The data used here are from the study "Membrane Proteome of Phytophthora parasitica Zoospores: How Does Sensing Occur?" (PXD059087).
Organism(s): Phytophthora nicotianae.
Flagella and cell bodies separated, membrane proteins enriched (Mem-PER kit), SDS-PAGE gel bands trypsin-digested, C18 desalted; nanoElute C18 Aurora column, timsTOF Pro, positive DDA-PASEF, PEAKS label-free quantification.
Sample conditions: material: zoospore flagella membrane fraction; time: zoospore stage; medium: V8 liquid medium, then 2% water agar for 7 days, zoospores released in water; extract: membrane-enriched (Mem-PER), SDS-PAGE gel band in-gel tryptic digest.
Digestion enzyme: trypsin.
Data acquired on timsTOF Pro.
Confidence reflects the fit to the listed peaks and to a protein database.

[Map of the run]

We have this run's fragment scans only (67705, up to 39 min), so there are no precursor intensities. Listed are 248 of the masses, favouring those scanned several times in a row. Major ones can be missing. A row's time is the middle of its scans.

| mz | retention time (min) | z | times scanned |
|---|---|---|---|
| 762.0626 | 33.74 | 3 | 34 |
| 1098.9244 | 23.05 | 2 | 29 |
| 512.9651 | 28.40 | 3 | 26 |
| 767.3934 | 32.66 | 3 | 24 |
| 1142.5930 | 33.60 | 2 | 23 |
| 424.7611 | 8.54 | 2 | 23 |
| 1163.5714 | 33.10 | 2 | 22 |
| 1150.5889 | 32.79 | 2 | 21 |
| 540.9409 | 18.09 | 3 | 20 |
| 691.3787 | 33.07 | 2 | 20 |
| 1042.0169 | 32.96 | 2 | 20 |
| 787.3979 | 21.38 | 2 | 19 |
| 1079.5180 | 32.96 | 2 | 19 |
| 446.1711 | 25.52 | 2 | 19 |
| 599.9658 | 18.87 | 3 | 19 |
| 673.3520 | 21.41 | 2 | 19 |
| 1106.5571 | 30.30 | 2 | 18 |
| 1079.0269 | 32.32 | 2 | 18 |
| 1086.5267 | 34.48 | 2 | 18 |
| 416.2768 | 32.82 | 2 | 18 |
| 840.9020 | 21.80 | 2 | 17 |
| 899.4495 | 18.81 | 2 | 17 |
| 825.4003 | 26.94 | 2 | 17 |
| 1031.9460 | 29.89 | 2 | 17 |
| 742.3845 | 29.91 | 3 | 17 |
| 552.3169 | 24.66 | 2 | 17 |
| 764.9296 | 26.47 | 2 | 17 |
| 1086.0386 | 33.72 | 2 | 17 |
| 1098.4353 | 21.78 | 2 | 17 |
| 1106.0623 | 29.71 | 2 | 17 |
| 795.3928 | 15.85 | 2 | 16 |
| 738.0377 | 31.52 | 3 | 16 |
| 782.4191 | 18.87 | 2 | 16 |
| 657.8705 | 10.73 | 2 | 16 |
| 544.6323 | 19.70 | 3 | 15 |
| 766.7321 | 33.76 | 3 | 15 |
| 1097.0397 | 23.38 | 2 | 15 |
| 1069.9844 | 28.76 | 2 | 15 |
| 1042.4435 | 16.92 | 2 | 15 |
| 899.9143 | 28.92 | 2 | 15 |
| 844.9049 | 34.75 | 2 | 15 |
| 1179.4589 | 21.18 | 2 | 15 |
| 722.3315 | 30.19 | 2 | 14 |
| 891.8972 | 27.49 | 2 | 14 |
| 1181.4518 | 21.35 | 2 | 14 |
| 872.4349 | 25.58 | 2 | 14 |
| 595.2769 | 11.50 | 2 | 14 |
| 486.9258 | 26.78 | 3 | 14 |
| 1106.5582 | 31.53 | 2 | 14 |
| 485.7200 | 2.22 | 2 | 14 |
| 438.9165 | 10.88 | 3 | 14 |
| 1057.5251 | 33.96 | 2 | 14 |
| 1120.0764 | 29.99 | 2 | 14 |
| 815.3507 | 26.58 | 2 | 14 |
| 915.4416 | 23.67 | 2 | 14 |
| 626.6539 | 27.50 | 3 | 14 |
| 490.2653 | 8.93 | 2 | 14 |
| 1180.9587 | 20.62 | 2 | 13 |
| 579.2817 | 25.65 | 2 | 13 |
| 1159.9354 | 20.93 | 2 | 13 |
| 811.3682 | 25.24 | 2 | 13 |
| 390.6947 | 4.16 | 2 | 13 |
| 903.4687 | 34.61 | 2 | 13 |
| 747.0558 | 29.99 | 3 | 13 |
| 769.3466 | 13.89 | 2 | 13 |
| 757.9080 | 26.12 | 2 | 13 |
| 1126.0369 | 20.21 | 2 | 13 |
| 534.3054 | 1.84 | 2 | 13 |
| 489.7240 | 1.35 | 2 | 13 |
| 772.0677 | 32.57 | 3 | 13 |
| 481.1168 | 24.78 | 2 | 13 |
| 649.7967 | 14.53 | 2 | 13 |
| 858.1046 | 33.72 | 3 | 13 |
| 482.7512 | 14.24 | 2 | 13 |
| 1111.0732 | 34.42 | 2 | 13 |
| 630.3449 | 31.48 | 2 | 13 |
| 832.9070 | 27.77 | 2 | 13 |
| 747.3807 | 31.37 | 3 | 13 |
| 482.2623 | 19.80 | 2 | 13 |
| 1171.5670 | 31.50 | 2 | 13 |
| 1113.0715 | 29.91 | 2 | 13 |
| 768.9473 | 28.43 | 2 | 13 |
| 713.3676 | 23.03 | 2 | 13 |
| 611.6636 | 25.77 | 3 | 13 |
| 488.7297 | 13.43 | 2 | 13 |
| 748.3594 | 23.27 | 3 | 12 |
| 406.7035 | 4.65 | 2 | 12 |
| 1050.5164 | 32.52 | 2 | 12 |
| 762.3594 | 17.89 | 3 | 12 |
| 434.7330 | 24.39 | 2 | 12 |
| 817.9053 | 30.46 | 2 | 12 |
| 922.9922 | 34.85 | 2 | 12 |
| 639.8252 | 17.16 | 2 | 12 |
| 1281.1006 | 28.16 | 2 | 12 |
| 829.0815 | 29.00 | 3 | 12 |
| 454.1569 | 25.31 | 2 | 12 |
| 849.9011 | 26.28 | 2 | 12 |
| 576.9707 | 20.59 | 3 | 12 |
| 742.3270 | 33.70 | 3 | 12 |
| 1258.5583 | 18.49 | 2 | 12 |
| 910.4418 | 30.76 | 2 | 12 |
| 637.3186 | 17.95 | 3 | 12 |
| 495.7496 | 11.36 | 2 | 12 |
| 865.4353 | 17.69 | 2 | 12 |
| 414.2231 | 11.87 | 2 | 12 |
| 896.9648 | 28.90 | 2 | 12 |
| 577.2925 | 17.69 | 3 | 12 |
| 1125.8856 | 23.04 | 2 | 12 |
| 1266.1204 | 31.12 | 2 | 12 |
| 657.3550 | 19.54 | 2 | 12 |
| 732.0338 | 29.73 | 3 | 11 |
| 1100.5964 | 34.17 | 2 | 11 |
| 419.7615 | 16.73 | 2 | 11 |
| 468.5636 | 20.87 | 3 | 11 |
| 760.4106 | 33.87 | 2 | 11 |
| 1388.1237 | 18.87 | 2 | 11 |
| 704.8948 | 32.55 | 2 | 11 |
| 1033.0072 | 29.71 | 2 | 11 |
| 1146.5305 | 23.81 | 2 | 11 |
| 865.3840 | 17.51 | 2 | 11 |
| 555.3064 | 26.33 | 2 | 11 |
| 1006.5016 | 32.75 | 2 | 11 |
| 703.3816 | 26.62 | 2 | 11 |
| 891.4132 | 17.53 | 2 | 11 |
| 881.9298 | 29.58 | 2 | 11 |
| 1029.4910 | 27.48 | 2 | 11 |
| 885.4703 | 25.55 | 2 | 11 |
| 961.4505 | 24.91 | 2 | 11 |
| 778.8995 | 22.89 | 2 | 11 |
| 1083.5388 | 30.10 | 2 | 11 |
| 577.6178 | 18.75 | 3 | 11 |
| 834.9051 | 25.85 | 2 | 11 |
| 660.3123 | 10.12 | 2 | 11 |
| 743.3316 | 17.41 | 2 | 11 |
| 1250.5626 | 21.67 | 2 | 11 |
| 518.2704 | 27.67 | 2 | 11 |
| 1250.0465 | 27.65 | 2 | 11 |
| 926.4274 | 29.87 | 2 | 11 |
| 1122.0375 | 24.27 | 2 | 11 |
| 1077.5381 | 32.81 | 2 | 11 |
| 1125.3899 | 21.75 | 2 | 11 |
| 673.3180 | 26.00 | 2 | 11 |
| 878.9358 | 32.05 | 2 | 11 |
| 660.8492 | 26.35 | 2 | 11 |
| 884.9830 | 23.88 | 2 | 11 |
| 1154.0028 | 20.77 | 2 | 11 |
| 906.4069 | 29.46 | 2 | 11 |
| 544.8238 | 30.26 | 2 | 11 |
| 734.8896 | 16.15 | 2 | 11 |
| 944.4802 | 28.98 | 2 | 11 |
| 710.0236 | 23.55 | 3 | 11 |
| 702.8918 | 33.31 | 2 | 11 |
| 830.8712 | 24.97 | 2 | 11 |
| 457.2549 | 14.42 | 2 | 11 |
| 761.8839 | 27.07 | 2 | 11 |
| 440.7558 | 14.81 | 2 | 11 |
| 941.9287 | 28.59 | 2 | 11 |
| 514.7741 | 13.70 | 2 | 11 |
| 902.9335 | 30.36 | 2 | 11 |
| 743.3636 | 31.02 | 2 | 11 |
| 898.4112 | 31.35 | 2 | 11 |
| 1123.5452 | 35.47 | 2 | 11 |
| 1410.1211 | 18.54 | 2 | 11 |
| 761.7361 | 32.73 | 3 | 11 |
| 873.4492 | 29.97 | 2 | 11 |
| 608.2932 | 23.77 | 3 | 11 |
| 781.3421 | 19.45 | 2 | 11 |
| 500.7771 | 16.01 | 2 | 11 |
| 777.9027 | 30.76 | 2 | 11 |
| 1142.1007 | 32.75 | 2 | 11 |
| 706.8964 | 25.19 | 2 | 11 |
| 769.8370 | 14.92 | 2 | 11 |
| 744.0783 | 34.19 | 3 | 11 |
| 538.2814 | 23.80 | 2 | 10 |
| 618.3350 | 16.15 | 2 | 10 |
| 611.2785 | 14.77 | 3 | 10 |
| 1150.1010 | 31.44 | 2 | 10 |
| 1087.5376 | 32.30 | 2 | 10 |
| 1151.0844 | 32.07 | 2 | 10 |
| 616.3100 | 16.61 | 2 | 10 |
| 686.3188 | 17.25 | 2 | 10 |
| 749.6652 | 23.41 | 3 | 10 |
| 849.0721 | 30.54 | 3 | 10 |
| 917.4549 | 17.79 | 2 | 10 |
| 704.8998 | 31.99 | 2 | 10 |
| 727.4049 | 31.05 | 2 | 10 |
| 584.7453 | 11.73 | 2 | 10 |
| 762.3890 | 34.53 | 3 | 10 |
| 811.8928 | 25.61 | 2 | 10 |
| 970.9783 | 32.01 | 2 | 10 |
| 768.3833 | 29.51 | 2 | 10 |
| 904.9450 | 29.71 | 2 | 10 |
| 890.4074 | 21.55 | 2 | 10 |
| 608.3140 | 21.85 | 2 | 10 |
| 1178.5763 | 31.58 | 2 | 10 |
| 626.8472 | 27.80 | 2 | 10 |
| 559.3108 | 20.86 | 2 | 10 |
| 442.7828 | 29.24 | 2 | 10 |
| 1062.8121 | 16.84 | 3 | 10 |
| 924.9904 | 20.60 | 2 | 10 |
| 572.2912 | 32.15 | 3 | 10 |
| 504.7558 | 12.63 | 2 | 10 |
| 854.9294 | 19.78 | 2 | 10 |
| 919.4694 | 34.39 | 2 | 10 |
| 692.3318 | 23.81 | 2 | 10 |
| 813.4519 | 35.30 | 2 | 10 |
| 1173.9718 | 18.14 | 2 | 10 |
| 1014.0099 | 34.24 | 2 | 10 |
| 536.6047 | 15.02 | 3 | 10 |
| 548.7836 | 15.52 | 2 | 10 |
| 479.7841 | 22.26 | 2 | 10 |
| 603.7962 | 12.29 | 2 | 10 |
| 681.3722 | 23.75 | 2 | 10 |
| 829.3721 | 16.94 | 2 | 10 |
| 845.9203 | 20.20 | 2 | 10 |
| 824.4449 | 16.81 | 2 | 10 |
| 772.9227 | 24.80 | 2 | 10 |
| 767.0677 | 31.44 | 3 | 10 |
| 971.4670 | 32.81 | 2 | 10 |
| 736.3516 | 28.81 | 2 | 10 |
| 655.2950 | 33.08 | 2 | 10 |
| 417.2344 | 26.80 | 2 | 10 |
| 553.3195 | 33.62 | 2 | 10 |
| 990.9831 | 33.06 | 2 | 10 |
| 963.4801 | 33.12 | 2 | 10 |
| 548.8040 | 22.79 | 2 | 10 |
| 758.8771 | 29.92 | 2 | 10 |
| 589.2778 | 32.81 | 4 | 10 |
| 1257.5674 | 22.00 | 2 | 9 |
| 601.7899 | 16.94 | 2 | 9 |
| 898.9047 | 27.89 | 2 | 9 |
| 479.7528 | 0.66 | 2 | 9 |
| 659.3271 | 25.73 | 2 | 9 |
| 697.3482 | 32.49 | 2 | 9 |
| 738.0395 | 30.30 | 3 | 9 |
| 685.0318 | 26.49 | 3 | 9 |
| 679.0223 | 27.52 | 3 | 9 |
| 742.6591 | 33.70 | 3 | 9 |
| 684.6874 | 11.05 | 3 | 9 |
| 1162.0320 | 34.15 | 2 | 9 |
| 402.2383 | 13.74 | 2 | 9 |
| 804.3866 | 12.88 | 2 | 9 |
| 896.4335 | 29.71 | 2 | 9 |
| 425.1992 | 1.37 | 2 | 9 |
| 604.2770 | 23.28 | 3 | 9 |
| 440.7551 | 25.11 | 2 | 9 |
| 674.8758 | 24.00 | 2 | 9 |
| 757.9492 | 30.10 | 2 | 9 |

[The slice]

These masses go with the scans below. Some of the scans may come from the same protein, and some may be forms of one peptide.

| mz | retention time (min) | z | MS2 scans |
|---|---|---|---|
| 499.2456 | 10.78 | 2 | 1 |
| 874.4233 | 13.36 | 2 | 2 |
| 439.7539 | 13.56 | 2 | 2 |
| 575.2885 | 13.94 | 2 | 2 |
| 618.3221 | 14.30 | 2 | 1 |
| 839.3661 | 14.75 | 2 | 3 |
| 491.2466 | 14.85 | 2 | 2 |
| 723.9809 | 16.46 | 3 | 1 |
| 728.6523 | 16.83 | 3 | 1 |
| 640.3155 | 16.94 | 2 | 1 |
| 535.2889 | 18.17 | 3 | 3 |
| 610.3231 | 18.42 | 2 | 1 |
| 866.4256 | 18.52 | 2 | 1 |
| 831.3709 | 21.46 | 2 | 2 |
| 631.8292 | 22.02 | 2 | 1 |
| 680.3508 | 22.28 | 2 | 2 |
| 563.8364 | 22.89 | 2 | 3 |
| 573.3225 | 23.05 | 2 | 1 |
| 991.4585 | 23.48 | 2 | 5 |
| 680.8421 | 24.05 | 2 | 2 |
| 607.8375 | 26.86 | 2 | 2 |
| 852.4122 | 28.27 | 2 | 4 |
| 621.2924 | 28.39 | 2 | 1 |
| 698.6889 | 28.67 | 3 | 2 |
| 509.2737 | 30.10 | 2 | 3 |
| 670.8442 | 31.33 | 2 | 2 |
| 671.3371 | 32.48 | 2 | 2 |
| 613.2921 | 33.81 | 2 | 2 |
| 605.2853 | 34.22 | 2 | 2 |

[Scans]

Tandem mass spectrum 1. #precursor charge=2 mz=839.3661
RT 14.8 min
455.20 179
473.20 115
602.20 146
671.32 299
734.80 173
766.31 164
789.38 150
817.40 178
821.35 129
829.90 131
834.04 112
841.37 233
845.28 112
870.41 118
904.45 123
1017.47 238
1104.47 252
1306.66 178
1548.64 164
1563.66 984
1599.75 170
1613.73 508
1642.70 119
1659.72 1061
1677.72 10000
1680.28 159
Top hit: NPSSSTSM[Oxidation]AQFDAYR (probable)
From: Uncharacterized protein (L914_17635, W2MGI8)
Assigned peaks:
473.20 → b5
671.32 → y5
870.41 → y7
1017.47 → y8
1104.47 → y9
1563.66 → y14
1677.72 → parent

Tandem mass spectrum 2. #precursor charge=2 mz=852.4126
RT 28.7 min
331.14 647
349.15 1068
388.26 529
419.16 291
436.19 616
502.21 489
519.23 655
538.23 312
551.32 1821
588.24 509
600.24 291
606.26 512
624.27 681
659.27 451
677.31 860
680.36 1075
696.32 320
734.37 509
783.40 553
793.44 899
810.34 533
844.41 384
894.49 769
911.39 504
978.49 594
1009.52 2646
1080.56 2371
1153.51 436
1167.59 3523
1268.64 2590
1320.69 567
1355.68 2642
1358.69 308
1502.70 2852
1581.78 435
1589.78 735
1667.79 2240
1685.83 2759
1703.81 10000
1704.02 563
Top hit: NSFSTSADTLEYLQK (secure)
From: Uncharacterized protein (L914_17635, W2MGI8)
Assigned peaks:
331.14 → b3-H2O
349.15 → b3
388.26 → y3
419.16 → b4-NH3
436.19 → b4
519.23 → b5-H2O
551.32 → y4
606.26 → b6-H2O
624.27 → b6
680.36 → y5
793.44 → y6
810.34 → b8
894.49 → y7
911.39 → b9
1009.52 → y8
1080.56 → y9
1153.51 → b11
1167.59 → y10
1268.64 → y11
1355.68 → y12
1589.78 → y14
1703.81 → parent

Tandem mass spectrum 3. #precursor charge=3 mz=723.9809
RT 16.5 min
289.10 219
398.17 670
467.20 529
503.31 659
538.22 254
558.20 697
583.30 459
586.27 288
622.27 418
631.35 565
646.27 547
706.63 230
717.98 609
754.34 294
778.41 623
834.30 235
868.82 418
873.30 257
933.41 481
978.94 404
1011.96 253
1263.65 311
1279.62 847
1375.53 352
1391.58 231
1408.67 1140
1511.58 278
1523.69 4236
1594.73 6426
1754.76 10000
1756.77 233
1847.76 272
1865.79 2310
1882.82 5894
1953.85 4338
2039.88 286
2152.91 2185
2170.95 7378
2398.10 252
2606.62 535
Top hit: ESAQC[Carbamidomethyl]ADEDEKEFQNIEK (secure)
From: Uncharacterized protein (L914_17635, W2MGI8)
Assigned peaks:
289.10 → int. QC[Carbamidomethyl]
398.17 → b4-H2O
558.20 → b5-H2O
631.35 → y5
717.98 → parent-H2O+++
778.41 → y6
873.30 → b8-H2O
933.41 → y15-NH3++
1279.62 → y10
1408.67 → y11
1523.69 → y12
1594.73 → y13
1754.76 → y14
1865.79 → y15-NH3
1882.82 → y15
1953.85 → y16

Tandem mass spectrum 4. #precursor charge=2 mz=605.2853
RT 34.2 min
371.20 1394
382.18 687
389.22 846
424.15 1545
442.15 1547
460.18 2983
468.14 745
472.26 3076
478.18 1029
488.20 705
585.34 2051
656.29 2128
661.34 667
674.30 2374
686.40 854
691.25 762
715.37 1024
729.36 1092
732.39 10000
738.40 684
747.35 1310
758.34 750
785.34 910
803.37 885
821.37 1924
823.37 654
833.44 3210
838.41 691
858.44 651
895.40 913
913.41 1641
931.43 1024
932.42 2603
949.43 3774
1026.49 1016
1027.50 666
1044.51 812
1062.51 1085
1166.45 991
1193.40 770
Top hit: DSSSTPVFQLE (secure)
From: Uncharacterized protein (L914_17635, W2MGI8)
Assigned peaks:
389.22 → int. FQL
472.26 → int. PVFQ
478.18 → b5
585.34 → int. PVFQL
656.29 → b7-H2O
674.30 → b7
715.37 → y6-NH3
732.39 → y6
803.37 → b8-H2O
821.37 → b8
833.44 → y7
931.43 → b9-H2O
949.43 → b9
1044.51 → b10-H2O
1062.51 → b10

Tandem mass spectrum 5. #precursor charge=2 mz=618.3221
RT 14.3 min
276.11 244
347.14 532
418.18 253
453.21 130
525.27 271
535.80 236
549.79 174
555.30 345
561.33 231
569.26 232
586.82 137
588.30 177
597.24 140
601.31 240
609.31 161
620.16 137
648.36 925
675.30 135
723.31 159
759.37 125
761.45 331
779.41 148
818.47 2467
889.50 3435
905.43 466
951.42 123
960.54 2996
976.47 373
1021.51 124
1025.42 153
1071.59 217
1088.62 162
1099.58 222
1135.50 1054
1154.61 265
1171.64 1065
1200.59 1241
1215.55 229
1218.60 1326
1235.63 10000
Top hit: M[Oxidation]QAAGLSTEAIK (secure)
From: Uncharacterized protein (L914_17635, W2MGI8)
Assigned peaks:
347.14 → b3
418.18 → b4
535.80 → y11-H2O++
561.33 → y5
609.31 → parent-H2O++
648.36 → y6
675.30 → b7
761.45 → y7
818.47 → y8
889.50 → y9
960.54 → y10
976.47 → b10
1071.59 → y11-NH3
1088.62 → y11

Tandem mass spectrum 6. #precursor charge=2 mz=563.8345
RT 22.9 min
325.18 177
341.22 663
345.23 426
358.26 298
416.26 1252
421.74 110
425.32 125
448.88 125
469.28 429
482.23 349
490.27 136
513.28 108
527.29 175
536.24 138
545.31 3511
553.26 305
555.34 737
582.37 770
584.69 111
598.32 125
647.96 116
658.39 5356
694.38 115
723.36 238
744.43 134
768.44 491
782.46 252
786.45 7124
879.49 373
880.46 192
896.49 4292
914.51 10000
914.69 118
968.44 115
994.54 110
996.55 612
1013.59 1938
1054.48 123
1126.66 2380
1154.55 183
Top hit: LVQQLEAAVR (secure)
From: Uncharacterized protein (L914_17635, W2MGI8)
Assigned peaks:
341.22 → b3
345.23 → y3
416.26 → y4
469.28 → b4
527.29 → y5-H2O
545.31 → y5
582.37 → b5
658.39 → y6
694.38 → b6-NH3
768.44 → y7-H2O
786.45 → y7
896.49 → y8-H2O
914.51 → y8
996.55 → y9-NH3
1013.59 → y9
1126.66 → parent

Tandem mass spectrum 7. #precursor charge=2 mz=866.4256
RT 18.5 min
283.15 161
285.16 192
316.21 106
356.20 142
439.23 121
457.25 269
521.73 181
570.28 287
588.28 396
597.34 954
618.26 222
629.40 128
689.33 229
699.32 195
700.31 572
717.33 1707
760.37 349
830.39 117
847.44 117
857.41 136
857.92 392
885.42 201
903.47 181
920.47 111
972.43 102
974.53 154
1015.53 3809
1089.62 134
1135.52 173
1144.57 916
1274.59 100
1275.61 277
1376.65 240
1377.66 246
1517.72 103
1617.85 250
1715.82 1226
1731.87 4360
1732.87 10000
Top hit: VNAATMEPASYPANPAK (probable)
From: Uncharacterized protein (L914_17635, W2MGI8)
Assigned peaks:
285.16 → b3
356.20 → b4
439.23 → b5-H2O
457.25 → b5
570.28 → b6-H2O
588.28 → b6
597.34 → y6
689.33 → a7
699.32 → b7-H2O
700.31 → b7-NH3
717.33 → b7
847.44 → y8
857.41 → parent-H2O++
857.92 → parent-NH3++
885.42 → b9
1015.53 → y10
1135.52 → b11
1144.57 → y11
1275.61 → y12
1376.65 → y13
1377.66 → y13 M+1
Looks chimeric with: DKTDALDAAGNTTAAIGK, 2+, precursor 866.94. Ions: b8 830.39, y11 974.53, b13 1274.59, y17 1617.85

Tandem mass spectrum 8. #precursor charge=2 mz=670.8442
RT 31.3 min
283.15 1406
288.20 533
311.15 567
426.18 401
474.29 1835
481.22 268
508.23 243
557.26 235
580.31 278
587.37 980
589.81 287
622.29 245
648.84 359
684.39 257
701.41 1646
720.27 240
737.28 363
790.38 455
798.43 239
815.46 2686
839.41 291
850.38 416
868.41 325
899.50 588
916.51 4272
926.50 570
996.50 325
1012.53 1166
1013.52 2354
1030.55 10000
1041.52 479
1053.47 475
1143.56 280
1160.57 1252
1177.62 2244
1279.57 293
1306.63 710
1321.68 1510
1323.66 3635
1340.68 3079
Top hit: YFNTNNLWIR (secure)
From: Uncharacterized protein (L914_17635, W2MGI8)
Assigned peaks:
283.15 → a2
288.20 → y2
474.29 → y3
580.31 → y9-H2O++
587.37 → y4
684.39 → y5-NH3
701.41 → y5
798.43 → y6-NH3
815.46 → y6
850.38 → b7-NH3
916.51 → y7
1012.53 → y8-H2O
1013.52 → y8-NH3
1030.55 → y8
1177.62 → y9
1340.68 → parent

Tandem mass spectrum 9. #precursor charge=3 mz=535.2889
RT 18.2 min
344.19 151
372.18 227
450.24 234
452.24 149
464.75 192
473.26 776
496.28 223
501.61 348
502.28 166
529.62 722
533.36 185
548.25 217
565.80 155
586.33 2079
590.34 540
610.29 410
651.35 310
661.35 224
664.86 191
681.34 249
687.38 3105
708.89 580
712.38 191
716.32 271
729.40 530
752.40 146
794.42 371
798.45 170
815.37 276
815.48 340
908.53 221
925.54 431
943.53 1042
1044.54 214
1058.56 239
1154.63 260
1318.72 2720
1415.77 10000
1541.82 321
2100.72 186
Top hit: TSPFLDQKPGTSGLR (secure)
From: Uncharacterized protein (L914_17635, W2MGI8)
Assigned peaks:
344.19 → y7++
450.24 → b8-H2O++
501.61 → y14+++
529.62 → parent-NH3+++
586.33 → y11++
590.34 → y6
651.35 → y12-NH3++
687.38 → y7
729.40 → int. PFLDQK
798.45 → y8-NH3
815.48 → y8
943.53 → y9
1058.56 → y10
1154.63 → y11-NH3
1318.72 → y12
1415.77 → y13

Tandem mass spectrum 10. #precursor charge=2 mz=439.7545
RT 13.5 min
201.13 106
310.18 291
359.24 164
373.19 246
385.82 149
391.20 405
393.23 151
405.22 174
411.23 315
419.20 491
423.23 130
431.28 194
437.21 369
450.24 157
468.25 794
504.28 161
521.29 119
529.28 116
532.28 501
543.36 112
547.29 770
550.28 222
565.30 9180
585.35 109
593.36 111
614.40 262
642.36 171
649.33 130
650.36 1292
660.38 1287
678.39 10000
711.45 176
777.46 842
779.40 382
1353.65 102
Top hit: TVLPGTYK (secure)
From: Uncharacterized protein (L914_17635, W2MGI8)
Assigned peaks:
310.18 → y2
411.23 → y3
419.20 → int. PGTY
468.25 → y4
547.29 → y5-H2O
565.30 → y5
660.38 → y6-H2O
678.39 → y6
777.46 → y7

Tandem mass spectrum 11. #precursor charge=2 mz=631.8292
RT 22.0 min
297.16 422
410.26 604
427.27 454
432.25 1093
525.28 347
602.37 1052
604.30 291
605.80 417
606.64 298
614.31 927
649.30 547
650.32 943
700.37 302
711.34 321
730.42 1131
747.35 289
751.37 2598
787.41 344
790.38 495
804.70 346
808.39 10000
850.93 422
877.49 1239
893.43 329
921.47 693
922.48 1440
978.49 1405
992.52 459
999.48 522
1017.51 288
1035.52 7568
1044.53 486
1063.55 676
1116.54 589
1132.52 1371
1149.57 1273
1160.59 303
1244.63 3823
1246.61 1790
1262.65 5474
Top hit: LNGGLGTSMGLDK (secure)
From: Uncharacterized protein (L914_17635, W2MGI8)
Assigned peaks:
432.25 → y4
650.32 → y6
700.37 → b8
751.37 → y7
790.38 → y8-H2O
808.39 → y8
921.47 → y9
978.49 → y10
1017.51 → y11-H2O
1035.52 → y11
1116.54 → b12
1132.52 → y12-NH3
1149.57 → y12
1262.65 → parent
Looks chimeric with: NSADFGASQVLR, 2+, precursor 632.82. Ions: y5 602.37, y7 730.42, y8 877.49, y9 992.52

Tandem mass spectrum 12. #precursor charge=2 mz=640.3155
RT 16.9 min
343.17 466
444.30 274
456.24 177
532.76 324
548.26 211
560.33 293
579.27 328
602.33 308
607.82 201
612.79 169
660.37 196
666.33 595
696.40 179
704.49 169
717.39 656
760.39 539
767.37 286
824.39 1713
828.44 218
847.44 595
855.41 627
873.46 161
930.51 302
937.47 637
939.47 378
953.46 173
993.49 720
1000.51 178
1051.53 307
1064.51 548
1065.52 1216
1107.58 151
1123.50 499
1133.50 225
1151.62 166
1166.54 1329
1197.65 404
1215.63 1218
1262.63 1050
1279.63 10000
Top hit: LN[Deamidated]GGLGTSM[Oxidation]GLDK (secure)
From: Uncharacterized protein (L914_17635, W2MGI8)
Assigned peaks:
343.17 → b4
456.24 → b5
579.27 → y5
666.33 → y6
760.39 → y8-CH4SO
767.37 → y7
824.39 → y8
937.47 → y9
1051.53 → y11
1133.50 → b12
1166.54 → y12
1279.63 → parent

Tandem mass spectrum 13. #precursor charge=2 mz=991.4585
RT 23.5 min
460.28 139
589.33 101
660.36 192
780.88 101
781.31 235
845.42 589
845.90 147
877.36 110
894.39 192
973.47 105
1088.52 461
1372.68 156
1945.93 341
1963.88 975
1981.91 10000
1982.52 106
Top hit: YEESTGNLDQNAAEALEK (probable)
From: a variant or close relative of Uncharacterized protein (L914_17635, W2MGI8)
Assigned peaks:
460.28 → y4
589.33 → y5
660.36 → y6
780.88 → y15++
781.31 → b7
845.42 → y16++
877.36 → b8-NH3
894.39 → b8
1088.52 → y10
1372.68 → y13
1981.91 → parent

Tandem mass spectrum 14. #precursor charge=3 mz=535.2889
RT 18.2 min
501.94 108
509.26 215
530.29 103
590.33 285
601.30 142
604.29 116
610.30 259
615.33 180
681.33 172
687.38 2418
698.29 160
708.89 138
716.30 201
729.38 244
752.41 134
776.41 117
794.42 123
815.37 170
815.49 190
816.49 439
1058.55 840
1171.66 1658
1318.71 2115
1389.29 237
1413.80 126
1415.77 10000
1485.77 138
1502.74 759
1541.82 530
The same precursor as scan 9 and at about the same time. The peaks in common include that scan's y6, y7, y12 and y13.
Top hit: TSPFLDQKPGTSGLR (probable)
From: Uncharacterized protein (L914_17635, W2MGI8)
Assigned peaks:
590.33 → y6
687.38 → y7
1318.71 → y12
1415.77 → y13
1485.77 → y14-NH3

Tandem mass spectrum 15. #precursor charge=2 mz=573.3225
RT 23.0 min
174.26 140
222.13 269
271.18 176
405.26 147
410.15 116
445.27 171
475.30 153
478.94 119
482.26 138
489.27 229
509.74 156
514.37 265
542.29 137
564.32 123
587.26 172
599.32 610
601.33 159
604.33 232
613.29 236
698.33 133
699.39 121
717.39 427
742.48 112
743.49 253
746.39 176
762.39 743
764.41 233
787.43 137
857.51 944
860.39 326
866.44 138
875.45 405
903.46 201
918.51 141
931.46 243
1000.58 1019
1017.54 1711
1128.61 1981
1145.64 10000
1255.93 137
Top hit: KC[Carbamidomethyl]DDLILLR (probable)
From: Uncharacterized protein (L914_17635, W2MGI8)
Assigned peaks:
514.37 → y4
564.32 → parent-H2O++
742.48 → y6
857.51 → y7
1017.54 → y8
1145.64 → parent

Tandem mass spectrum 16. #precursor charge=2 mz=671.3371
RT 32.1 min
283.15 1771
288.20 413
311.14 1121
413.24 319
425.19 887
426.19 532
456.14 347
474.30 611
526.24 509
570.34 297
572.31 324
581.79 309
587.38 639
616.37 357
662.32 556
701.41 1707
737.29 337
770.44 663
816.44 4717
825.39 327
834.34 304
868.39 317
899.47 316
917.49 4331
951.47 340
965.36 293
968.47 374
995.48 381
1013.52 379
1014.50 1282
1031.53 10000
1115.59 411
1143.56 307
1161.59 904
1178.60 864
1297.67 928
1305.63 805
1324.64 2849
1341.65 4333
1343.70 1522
Compared with scan 8, the neutral mass is about 0.99 Da heavier. Recurring here: scan 8's y2, y4 and y5. Moved by the same mass: that scan's y6 to 816.44, y7 to 917.49, y8 to 1031.53, y9 to 1178.60.
Top hit: YFNTN[Deamidated]NLWIR (secure)
From: Uncharacterized protein (L914_17635, W2MGI8)
Assigned peaks:
283.15 → a2
288.20 → y2
311.14 → b2
570.34 → y4-NH3
587.38 → y4
662.32 → parent-H2O++
701.41 → y5
737.29 → b6-H2O
816.44 → y6
868.39 → b7
899.47 → y7-H2O
917.49 → y7
1013.52 → y8-H2O
1014.50 → y8-NH3
1031.53 → y8
1161.59 → y9-NH3
1178.60 → y9

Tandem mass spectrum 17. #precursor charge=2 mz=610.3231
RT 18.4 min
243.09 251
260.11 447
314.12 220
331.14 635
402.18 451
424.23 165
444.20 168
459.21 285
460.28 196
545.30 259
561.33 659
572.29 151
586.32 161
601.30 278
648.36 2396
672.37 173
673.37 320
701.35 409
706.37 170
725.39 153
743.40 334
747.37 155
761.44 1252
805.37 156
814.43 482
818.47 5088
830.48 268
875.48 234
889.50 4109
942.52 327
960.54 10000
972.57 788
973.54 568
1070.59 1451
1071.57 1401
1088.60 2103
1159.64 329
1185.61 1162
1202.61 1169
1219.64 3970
Against scan 5, this peptide measures about 16.00 Da lighter. The peaks in common include that scan's y5, y6, y7, y8, y9, y10 and y11. Moved by the same mass: that scan's b3 to 331.14, b4 to 402.18.
Top hit: MQAAGLSTEAIK (secure)
From: Uncharacterized protein (L914_17635, W2MGI8)
Assigned peaks:
243.09 → b2-NH3
260.11 → b2
314.12 → b3-NH3
331.14 → b3
402.18 → b4
459.21 → b5
460.28 → y4
561.33 → y5
572.29 → b6
648.36 → y6
761.44 → y7
818.47 → y8
889.50 → y9
942.52 → y10-H2O
960.54 → y10
1070.59 → y11-H2O
1071.57 → y11-NH3
1088.60 → y11
1219.64 → parent

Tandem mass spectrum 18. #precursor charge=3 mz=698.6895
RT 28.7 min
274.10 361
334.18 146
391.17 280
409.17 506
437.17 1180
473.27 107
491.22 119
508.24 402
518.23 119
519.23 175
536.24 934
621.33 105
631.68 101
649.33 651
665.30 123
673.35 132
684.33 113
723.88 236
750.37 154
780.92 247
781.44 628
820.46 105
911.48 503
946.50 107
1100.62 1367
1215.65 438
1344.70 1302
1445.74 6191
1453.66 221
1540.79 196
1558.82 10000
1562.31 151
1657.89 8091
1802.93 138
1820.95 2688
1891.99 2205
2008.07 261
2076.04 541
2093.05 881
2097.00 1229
Top hit: SDAYVITEDYRPVIAPER (probable)
From: Uncharacterized protein (L914_17635, W2MGI8)
Assigned peaks:
274.10 → b3
334.18 → int. AYV
409.17 → a4
437.17 → b4
508.24 → a5
518.23 → b5-H2O
536.24 → b5
649.33 → b6
750.37 → b7
820.46 → y14-H2O++
946.50 → y16++
1100.62 → y9
1215.65 → y10
1344.70 → y11
1445.74 → y12
1558.82 → y13
1657.89 → y14
1802.93 → y15-H2O
1820.95 → y15
1891.99 → y16

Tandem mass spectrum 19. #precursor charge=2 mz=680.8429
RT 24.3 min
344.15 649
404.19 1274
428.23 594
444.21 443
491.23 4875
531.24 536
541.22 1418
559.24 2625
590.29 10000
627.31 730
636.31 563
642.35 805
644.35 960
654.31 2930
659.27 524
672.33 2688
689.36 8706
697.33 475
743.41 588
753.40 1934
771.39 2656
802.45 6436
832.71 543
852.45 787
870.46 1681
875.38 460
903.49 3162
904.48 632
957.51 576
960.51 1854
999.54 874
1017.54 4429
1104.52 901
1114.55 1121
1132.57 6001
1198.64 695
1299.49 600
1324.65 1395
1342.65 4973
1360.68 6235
Top hit: DLN[Deamidated]GGTLVVSGDGR (secure)
From: Uncharacterized protein (L914_17635, W2MGI8)
Assigned peaks:
344.15 → b3
404.19 → y4
491.23 → y5
531.24 → a6
541.22 → b6-H2O
559.24 → b6
590.29 → y6
654.31 → b7-H2O
672.33 → b7
689.36 → y7
771.39 → b8
802.45 → y8
852.45 → b9-H2O
870.46 → b9
903.49 → y9
957.51 → b10
960.51 → y10
999.54 → y11-H2O
1017.54 → y11
1114.55 → y12-H2O
1132.57 → y12
1360.68 → parent

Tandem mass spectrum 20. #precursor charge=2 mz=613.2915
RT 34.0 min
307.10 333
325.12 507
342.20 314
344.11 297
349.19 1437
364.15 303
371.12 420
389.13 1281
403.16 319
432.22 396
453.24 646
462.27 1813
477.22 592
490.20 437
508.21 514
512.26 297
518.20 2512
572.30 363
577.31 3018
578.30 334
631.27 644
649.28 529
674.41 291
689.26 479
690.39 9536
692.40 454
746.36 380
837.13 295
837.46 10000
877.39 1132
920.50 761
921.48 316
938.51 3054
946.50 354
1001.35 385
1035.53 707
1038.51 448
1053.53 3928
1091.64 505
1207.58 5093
Top hit: GDDTFLDIMAK (secure)
From: Uncharacterized protein (L914_17635, W2MGI8)
Assigned peaks:
342.20 → int. LDI
349.19 → y3
364.15 → int. DTF
371.12 → b4-H2O
389.13 → b4
462.27 → y4
577.31 → y5
631.27 → b6-H2O
649.28 → b6
690.39 → y6
837.46 → y7
877.39 → b8
920.50 → y8-H2O
921.48 → y8-NH3
938.51 → y8
1035.53 → y9-H2O
1053.53 → y9

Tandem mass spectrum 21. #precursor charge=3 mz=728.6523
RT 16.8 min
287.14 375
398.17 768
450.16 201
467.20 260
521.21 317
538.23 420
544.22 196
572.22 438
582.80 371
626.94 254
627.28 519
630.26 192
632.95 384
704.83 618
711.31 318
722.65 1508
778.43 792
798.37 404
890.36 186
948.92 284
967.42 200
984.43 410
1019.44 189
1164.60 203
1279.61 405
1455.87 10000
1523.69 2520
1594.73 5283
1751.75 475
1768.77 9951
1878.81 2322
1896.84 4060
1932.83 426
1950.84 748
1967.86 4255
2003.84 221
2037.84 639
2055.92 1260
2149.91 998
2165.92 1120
Relative to scan 3, this peptide measures about 14.01 Da heavier. Recurring here: scan 3's y10, y12 and y13. Shifted by that mass: that scan's y14 to 1768.77, y15 to 1896.84, y16 to 1967.86.
Top hit: ESAQC[Propionamide]ADEDEKEFQNIEK (probable)
From: Uncharacterized protein (L914_17635, W2MGI8)
Assigned peaks:
287.14 → int. SAQ
398.17 → b4-H2O
572.22 → b5-H2O
582.80 → y9++
630.26 → b11-H2O++
632.95 → y15+++
704.83 → y11++
722.65 → parent-H2O+++
948.92 → y15++
984.43 → y16++
1019.44 → b17++
1164.60 → y9
1279.61 → y10
1523.69 → y12
1594.73 → y13
1751.75 → y14-NH3
1768.77 → y14
1878.81 → y15-H2O
1896.84 → y15
1950.84 → y16-NH3
1967.86 → y16
2037.84 → b17

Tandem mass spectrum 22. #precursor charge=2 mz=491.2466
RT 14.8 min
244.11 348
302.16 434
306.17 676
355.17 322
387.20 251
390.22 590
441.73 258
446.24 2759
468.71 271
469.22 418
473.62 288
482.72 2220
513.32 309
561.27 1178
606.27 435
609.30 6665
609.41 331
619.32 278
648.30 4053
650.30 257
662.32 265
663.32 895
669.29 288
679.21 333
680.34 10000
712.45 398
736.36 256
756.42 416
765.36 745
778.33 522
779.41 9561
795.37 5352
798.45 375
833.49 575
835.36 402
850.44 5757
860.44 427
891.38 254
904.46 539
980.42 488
Top hit: MAVAYGVDR (secure)
From: Uncharacterized protein (L914_17635, W2MGI8)
Assigned peaks:
302.16 → b3
446.24 → y4
609.30 → y5
663.32 → y6-NH3
680.34 → y6
779.41 → y7
850.44 → y8

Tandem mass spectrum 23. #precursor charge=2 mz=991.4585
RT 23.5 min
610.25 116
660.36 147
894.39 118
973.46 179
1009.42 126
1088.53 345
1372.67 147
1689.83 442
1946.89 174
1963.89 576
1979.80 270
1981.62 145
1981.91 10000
The same precursor as scan 13 and at about the same time. The peaks in common include that scan's b8, y6, y10 and y13.
Top hit: YEESTGNLDQNAAEALEK (uncertain)
From: a variant or close relative of Uncharacterized protein (L914_17635, W2MGI8), if the peptide is right
Assigned peaks:
660.36 → y6
894.39 → b8
1088.53 → y10
1372.67 → y13
1981.91 → parent

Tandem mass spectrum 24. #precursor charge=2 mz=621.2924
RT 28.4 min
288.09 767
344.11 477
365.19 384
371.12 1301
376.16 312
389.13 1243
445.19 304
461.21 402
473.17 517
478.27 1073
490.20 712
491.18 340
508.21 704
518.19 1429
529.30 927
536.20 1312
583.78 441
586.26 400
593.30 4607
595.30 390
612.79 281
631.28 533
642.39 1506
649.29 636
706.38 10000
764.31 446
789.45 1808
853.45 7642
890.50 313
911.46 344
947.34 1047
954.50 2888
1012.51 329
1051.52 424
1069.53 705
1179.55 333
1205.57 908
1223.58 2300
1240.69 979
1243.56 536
Relative to scan 20, this peptide measures about 16.00 Da heavier. Shared peaks include that scan's b4 and b6. Moved by the same mass: that scan's y3 to 365.19, y4 to 478.27, y5 to 593.30, y6 to 706.38, y7 to 853.45.
Top hit: GDDTFLDIM[Oxidation]AK (secure)
From: Uncharacterized protein (L914_17635, W2MGI8)
Assigned peaks:
365.19 → y3
371.12 → b4-H2O
389.13 → b4
478.27 → y4
508.21 → a5
518.19 → b5-H2O
536.20 → b5
583.78 → y10-H2O++
593.30 → y5
612.79 → parent-NH3++
631.28 → b6-H2O
642.39 → y6-CH4SO
649.29 → b6
706.38 → y6
764.31 → b7
789.45 → y7-CH4SO
853.45 → y7
890.50 → y8-CH4SO
954.50 → y8
1051.52 → y9-H2O
1069.53 → y9

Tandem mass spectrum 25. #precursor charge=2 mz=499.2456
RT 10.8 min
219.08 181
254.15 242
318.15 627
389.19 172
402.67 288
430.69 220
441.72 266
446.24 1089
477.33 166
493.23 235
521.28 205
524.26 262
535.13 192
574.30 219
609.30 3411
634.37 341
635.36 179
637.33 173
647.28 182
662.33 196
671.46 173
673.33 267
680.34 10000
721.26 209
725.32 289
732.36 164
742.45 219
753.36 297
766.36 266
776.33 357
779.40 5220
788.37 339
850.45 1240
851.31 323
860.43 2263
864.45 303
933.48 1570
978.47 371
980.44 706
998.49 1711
Compared with scan 22, this peptide measures about 16.00 Da heavier. Recurring here: that scan's y4, y5, y6, y7 and y8. Shifted by that mass: scan 22's b3 to 318.15.
Top hit: M[Oxidation]AVAYGVDR (secure)
From: Uncharacterized protein (L914_17635, W2MGI8)
Assigned peaks:
219.08 → b2
318.15 → b3
389.19 → b4
446.24 → y4
609.30 → y5
662.33 → y6-H2O
680.34 → y6
779.40 → y7
850.45 → y8

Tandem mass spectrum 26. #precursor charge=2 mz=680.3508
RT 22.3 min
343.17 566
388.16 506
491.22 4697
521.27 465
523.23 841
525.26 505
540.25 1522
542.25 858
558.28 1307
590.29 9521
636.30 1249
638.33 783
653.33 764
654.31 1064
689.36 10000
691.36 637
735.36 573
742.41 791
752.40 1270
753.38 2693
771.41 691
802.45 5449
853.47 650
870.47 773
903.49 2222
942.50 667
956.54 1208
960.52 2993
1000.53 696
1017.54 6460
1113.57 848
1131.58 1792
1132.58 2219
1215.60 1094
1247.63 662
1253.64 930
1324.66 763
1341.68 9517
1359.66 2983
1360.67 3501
Relative to scan 19, the neutral mass is about 0.98 Da lighter. Shared peaks include that scan's y5, y6, y7, y8, y9, y10 and y11. Shifted by that mass: scan 19's y12 to 1131.58.
Top hit: DLNGGTLVVSGDGR (secure)
From: Uncharacterized protein (L914_17635, W2MGI8)
Assigned peaks:
491.22 → y5
590.29 → y6
653.33 → b7-H2O
654.31 → b7-NH3
689.36 → y7
752.40 → b8-H2O
753.38 → b8-NH3
802.45 → y8
903.49 → y9
942.50 → y10-H2O
960.52 → y10
1000.53 → y11-NH3
1017.54 → y11
1113.57 → y12-H2O
1131.58 → y12
1132.58 → y12 M+1

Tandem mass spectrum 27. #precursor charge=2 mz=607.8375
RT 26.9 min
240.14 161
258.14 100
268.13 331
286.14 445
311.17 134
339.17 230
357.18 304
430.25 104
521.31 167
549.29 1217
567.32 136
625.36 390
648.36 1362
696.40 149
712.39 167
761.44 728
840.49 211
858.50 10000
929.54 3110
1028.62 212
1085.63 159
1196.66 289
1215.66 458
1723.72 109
Top hit: EGVAPIVSLDSK (secure)
From: Uncharacterized protein (L914_17635, W2MGI8)
Assigned peaks:
268.13 → b3-H2O
286.14 → b3
339.17 → b4-H2O
357.18 → b4
549.29 → y5
567.32 → b6
625.36 → int. PIVSLD
648.36 → y6
761.44 → y7
840.49 → y8-H2O
858.50 → y8
929.54 → y9
1085.63 → y11

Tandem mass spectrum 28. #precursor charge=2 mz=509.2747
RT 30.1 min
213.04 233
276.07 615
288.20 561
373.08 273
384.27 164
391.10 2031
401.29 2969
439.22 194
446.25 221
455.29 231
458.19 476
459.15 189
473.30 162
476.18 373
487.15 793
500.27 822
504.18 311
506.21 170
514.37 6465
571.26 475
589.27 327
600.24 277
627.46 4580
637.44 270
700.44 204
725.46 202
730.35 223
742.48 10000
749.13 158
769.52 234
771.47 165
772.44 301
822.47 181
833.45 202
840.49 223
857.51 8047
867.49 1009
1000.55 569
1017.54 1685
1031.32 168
Relative to scan 15, this peptide measures about 128.10 Da lighter. The peaks in common include that scan's y4, y6 and y7.
Top hit: C[Carbamidomethyl]DDLILLR (secure)
From: Uncharacterized protein (L914_17635, W2MGI8)
Assigned peaks:
276.07 → b2
288.20 → y2
373.08 → b3-H2O
384.27 → y3-NH3
391.10 → b3
401.29 → y3
455.29 → int. DLIL
476.18 → a4
500.27 → parent-H2O++
504.18 → b4
514.37 → y4
627.46 → y5
725.46 → y6-NH3
730.35 → b6
742.48 → y6
840.49 → y7-NH3
857.51 → y7
1017.54 → parent

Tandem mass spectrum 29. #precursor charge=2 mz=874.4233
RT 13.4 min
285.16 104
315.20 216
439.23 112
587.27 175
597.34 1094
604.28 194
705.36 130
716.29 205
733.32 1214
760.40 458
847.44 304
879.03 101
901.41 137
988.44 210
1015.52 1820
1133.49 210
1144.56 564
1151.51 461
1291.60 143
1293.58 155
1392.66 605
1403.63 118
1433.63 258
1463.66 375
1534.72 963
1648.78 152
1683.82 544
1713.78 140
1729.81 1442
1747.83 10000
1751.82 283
Relative to scan 7, the neutral mass is about 16.00 Da heavier. Recurring here: that scan's b3, y6, y8, y10 and y11. Moved by the same mass: scan 7's b6 to 604.28, b7 to 733.32, b9 to 901.41, b11 to 1151.51, y12 to 1291.60.
Top hit: VNAATM[Oxidation]EPASYPANPAK (secure)
From: Uncharacterized protein (L914_17635, W2MGI8)
Assigned peaks:
285.16 → b3
315.20 → y3
439.23 → b5-H2O
597.34 → y6
604.28 → b6
716.29 → b7-NH3
733.32 → b7
760.40 → y7
847.44 → y8
901.41 → b9
988.44 → b10
1015.52 → y10
1133.49 → b11-H2O
1144.56 → y11
1151.51 → b11
1291.60 → y12
1392.66 → y13
1433.63 → b14
1534.72 → y15
1648.78 → y16
1747.83 → parent

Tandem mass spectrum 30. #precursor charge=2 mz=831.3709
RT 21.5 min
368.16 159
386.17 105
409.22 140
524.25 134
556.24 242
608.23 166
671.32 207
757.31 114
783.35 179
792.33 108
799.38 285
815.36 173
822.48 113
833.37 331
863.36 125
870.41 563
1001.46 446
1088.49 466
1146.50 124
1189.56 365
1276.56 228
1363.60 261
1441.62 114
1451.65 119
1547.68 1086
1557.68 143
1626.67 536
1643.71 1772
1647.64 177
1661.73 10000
Relative to scan 1, this peptide measures about 15.99 Da lighter. Recurring here: scan 1's y5 and y7. Shifted by that mass: scan 1's y8 to 1001.46, y9 to 1088.49, y14 to 1547.68.
Top hit: NPSSSTSMAQFDAYR (secure)
From: Uncharacterized protein (L914_17635, W2MGI8)
Assigned peaks:
368.16 → b4-H2O
386.17 → b4
409.22 → y3
524.25 → y4
556.24 → b6-H2O
671.32 → y5
792.33 → b8
799.38 → y6
863.36 → b9
870.41 → y7
1001.46 → y8
1088.49 → y9
1189.56 → y10
1276.56 → y11
1363.60 → y12
1547.68 → y14
1661.73 → parent

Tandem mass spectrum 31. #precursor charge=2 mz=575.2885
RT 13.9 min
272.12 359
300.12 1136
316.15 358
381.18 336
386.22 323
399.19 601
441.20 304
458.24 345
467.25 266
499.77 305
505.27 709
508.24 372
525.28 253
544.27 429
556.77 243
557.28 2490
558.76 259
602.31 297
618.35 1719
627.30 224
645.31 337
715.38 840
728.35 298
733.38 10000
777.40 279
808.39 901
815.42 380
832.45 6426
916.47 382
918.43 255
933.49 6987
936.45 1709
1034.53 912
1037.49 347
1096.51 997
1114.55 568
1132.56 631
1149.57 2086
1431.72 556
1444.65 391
Top hit: DTTVDLTEQK (secure)
From: Uncharacterized protein (L914_17635, W2MGI8)
Assigned peaks:
300.12 → b3-H2O
316.15 → int. TVD
399.19 → b4-H2O
458.24 → y8-H2O++
467.25 → y8++
505.27 → y4
618.35 → y5
627.30 → b6-H2O
645.31 → b6
728.35 → b7-H2O
733.38 → y6
815.42 → y7-NH3
832.45 → y7
916.47 → y8-NH3
933.49 → y8
1034.53 → y9
1149.57 → parent

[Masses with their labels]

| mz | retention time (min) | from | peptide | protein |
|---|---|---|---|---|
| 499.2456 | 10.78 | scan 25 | M[Oxidation]AVAYGVDR | Uncharacterized protein (W2MGI8) |
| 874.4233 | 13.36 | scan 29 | VNAATM[Oxidation]EPASYPANPAK | Uncharacterized protein (W2MGI8) |
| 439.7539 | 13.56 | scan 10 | TVLPGTYK | Uncharacterized protein (W2MGI8) |
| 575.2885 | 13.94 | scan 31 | DTTVDLTEQK | Uncharacterized protein (W2MGI8) |
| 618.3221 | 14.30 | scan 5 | M[Oxidation]QAAGLSTEAIK | Uncharacterized protein (W2MGI8) |
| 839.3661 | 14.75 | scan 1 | NPSSSTSM[Oxidation]AQFDAYR | Uncharacterized protein (W2MGI8) |
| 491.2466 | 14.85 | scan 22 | MAVAYGVDR | Uncharacterized protein (W2MGI8) |
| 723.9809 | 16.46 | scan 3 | ESAQC[Carbamidomethyl]ADEDEKEFQNIEK | Uncharacterized protein (W2MGI8) |
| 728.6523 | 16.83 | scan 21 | ESAQC[Propionamide]ADEDEKEFQNIEK | Uncharacterized protein (W2MGI8) |
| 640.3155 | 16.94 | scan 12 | LN[Deamidated]GGLGTSM[Oxidation]GLDK | Uncharacterized protein (W2MGI8) |
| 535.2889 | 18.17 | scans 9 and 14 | TSPFLDQKPGTSGLR | Uncharacterized protein (W2MGI8) |
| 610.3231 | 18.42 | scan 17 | MQAAGLSTEAIK | Uncharacterized protein (W2MGI8) |
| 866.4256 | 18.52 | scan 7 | VNAATMEPASYPANPAK | Uncharacterized protein (W2MGI8) |
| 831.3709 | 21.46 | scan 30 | NPSSSTSMAQFDAYR | Uncharacterized protein (W2MGI8) |
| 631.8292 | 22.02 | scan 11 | LNGGLGTSMGLDK | Uncharacterized protein (W2MGI8) |
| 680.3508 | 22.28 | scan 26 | DLNGGTLVVSGDGR | Uncharacterized protein (W2MGI8) |
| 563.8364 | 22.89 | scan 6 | LVQQLEAAVR | Uncharacterized protein (W2MGI8) |
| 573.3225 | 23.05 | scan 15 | KC[Carbamidomethyl]DDLILLR | Uncharacterized protein (W2MGI8) |
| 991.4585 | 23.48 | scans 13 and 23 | YEESTGNLDQNAAEALEK | a variant or close relative of Uncharacterized protein (W2MGI8) |
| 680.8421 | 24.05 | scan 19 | DLN[Deamidated]GGTLVVSGDGR | Uncharacterized protein (W2MGI8) |
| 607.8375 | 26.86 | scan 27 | EGVAPIVSLDSK | Uncharacterized protein (W2MGI8) |
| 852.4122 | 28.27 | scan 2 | NSFSTSADTLEYLQK | Uncharacterized protein (W2MGI8) |
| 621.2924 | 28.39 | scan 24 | GDDTFLDIM[Oxidation]AK | Uncharacterized protein (W2MGI8) |
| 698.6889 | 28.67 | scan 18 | SDAYVITEDYRPVIAPER | Uncharacterized protein (W2MGI8) |
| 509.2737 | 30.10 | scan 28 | C[Carbamidomethyl]DDLILLR | Uncharacterized protein (W2MGI8) |
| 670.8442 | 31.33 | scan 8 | YFNTNNLWIR | Uncharacterized protein (W2MGI8) |
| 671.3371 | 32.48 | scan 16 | YFNTN[Deamidated]NLWIR | Uncharacterized protein (W2MGI8) |
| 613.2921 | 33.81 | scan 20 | GDDTFLDIMAK | Uncharacterized protein (W2MGI8) |
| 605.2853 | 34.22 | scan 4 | DSSSTPVFQLE | Uncharacterized protein (W2MGI8) |

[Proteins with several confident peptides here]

- Scans 1, 2, 3, 4, 5, 6, 7, 8, 9, 10, 11, 12, 13, 14, 15, 16, 17, 18, 19, 20, 21, 22, 24, 25, 26, 27, 28, 29, 30 and 31: 20 peptides of Uncharacterized protein (L914_17635, W2MGI8) or of its close relatives. Scan 23 may belong here too.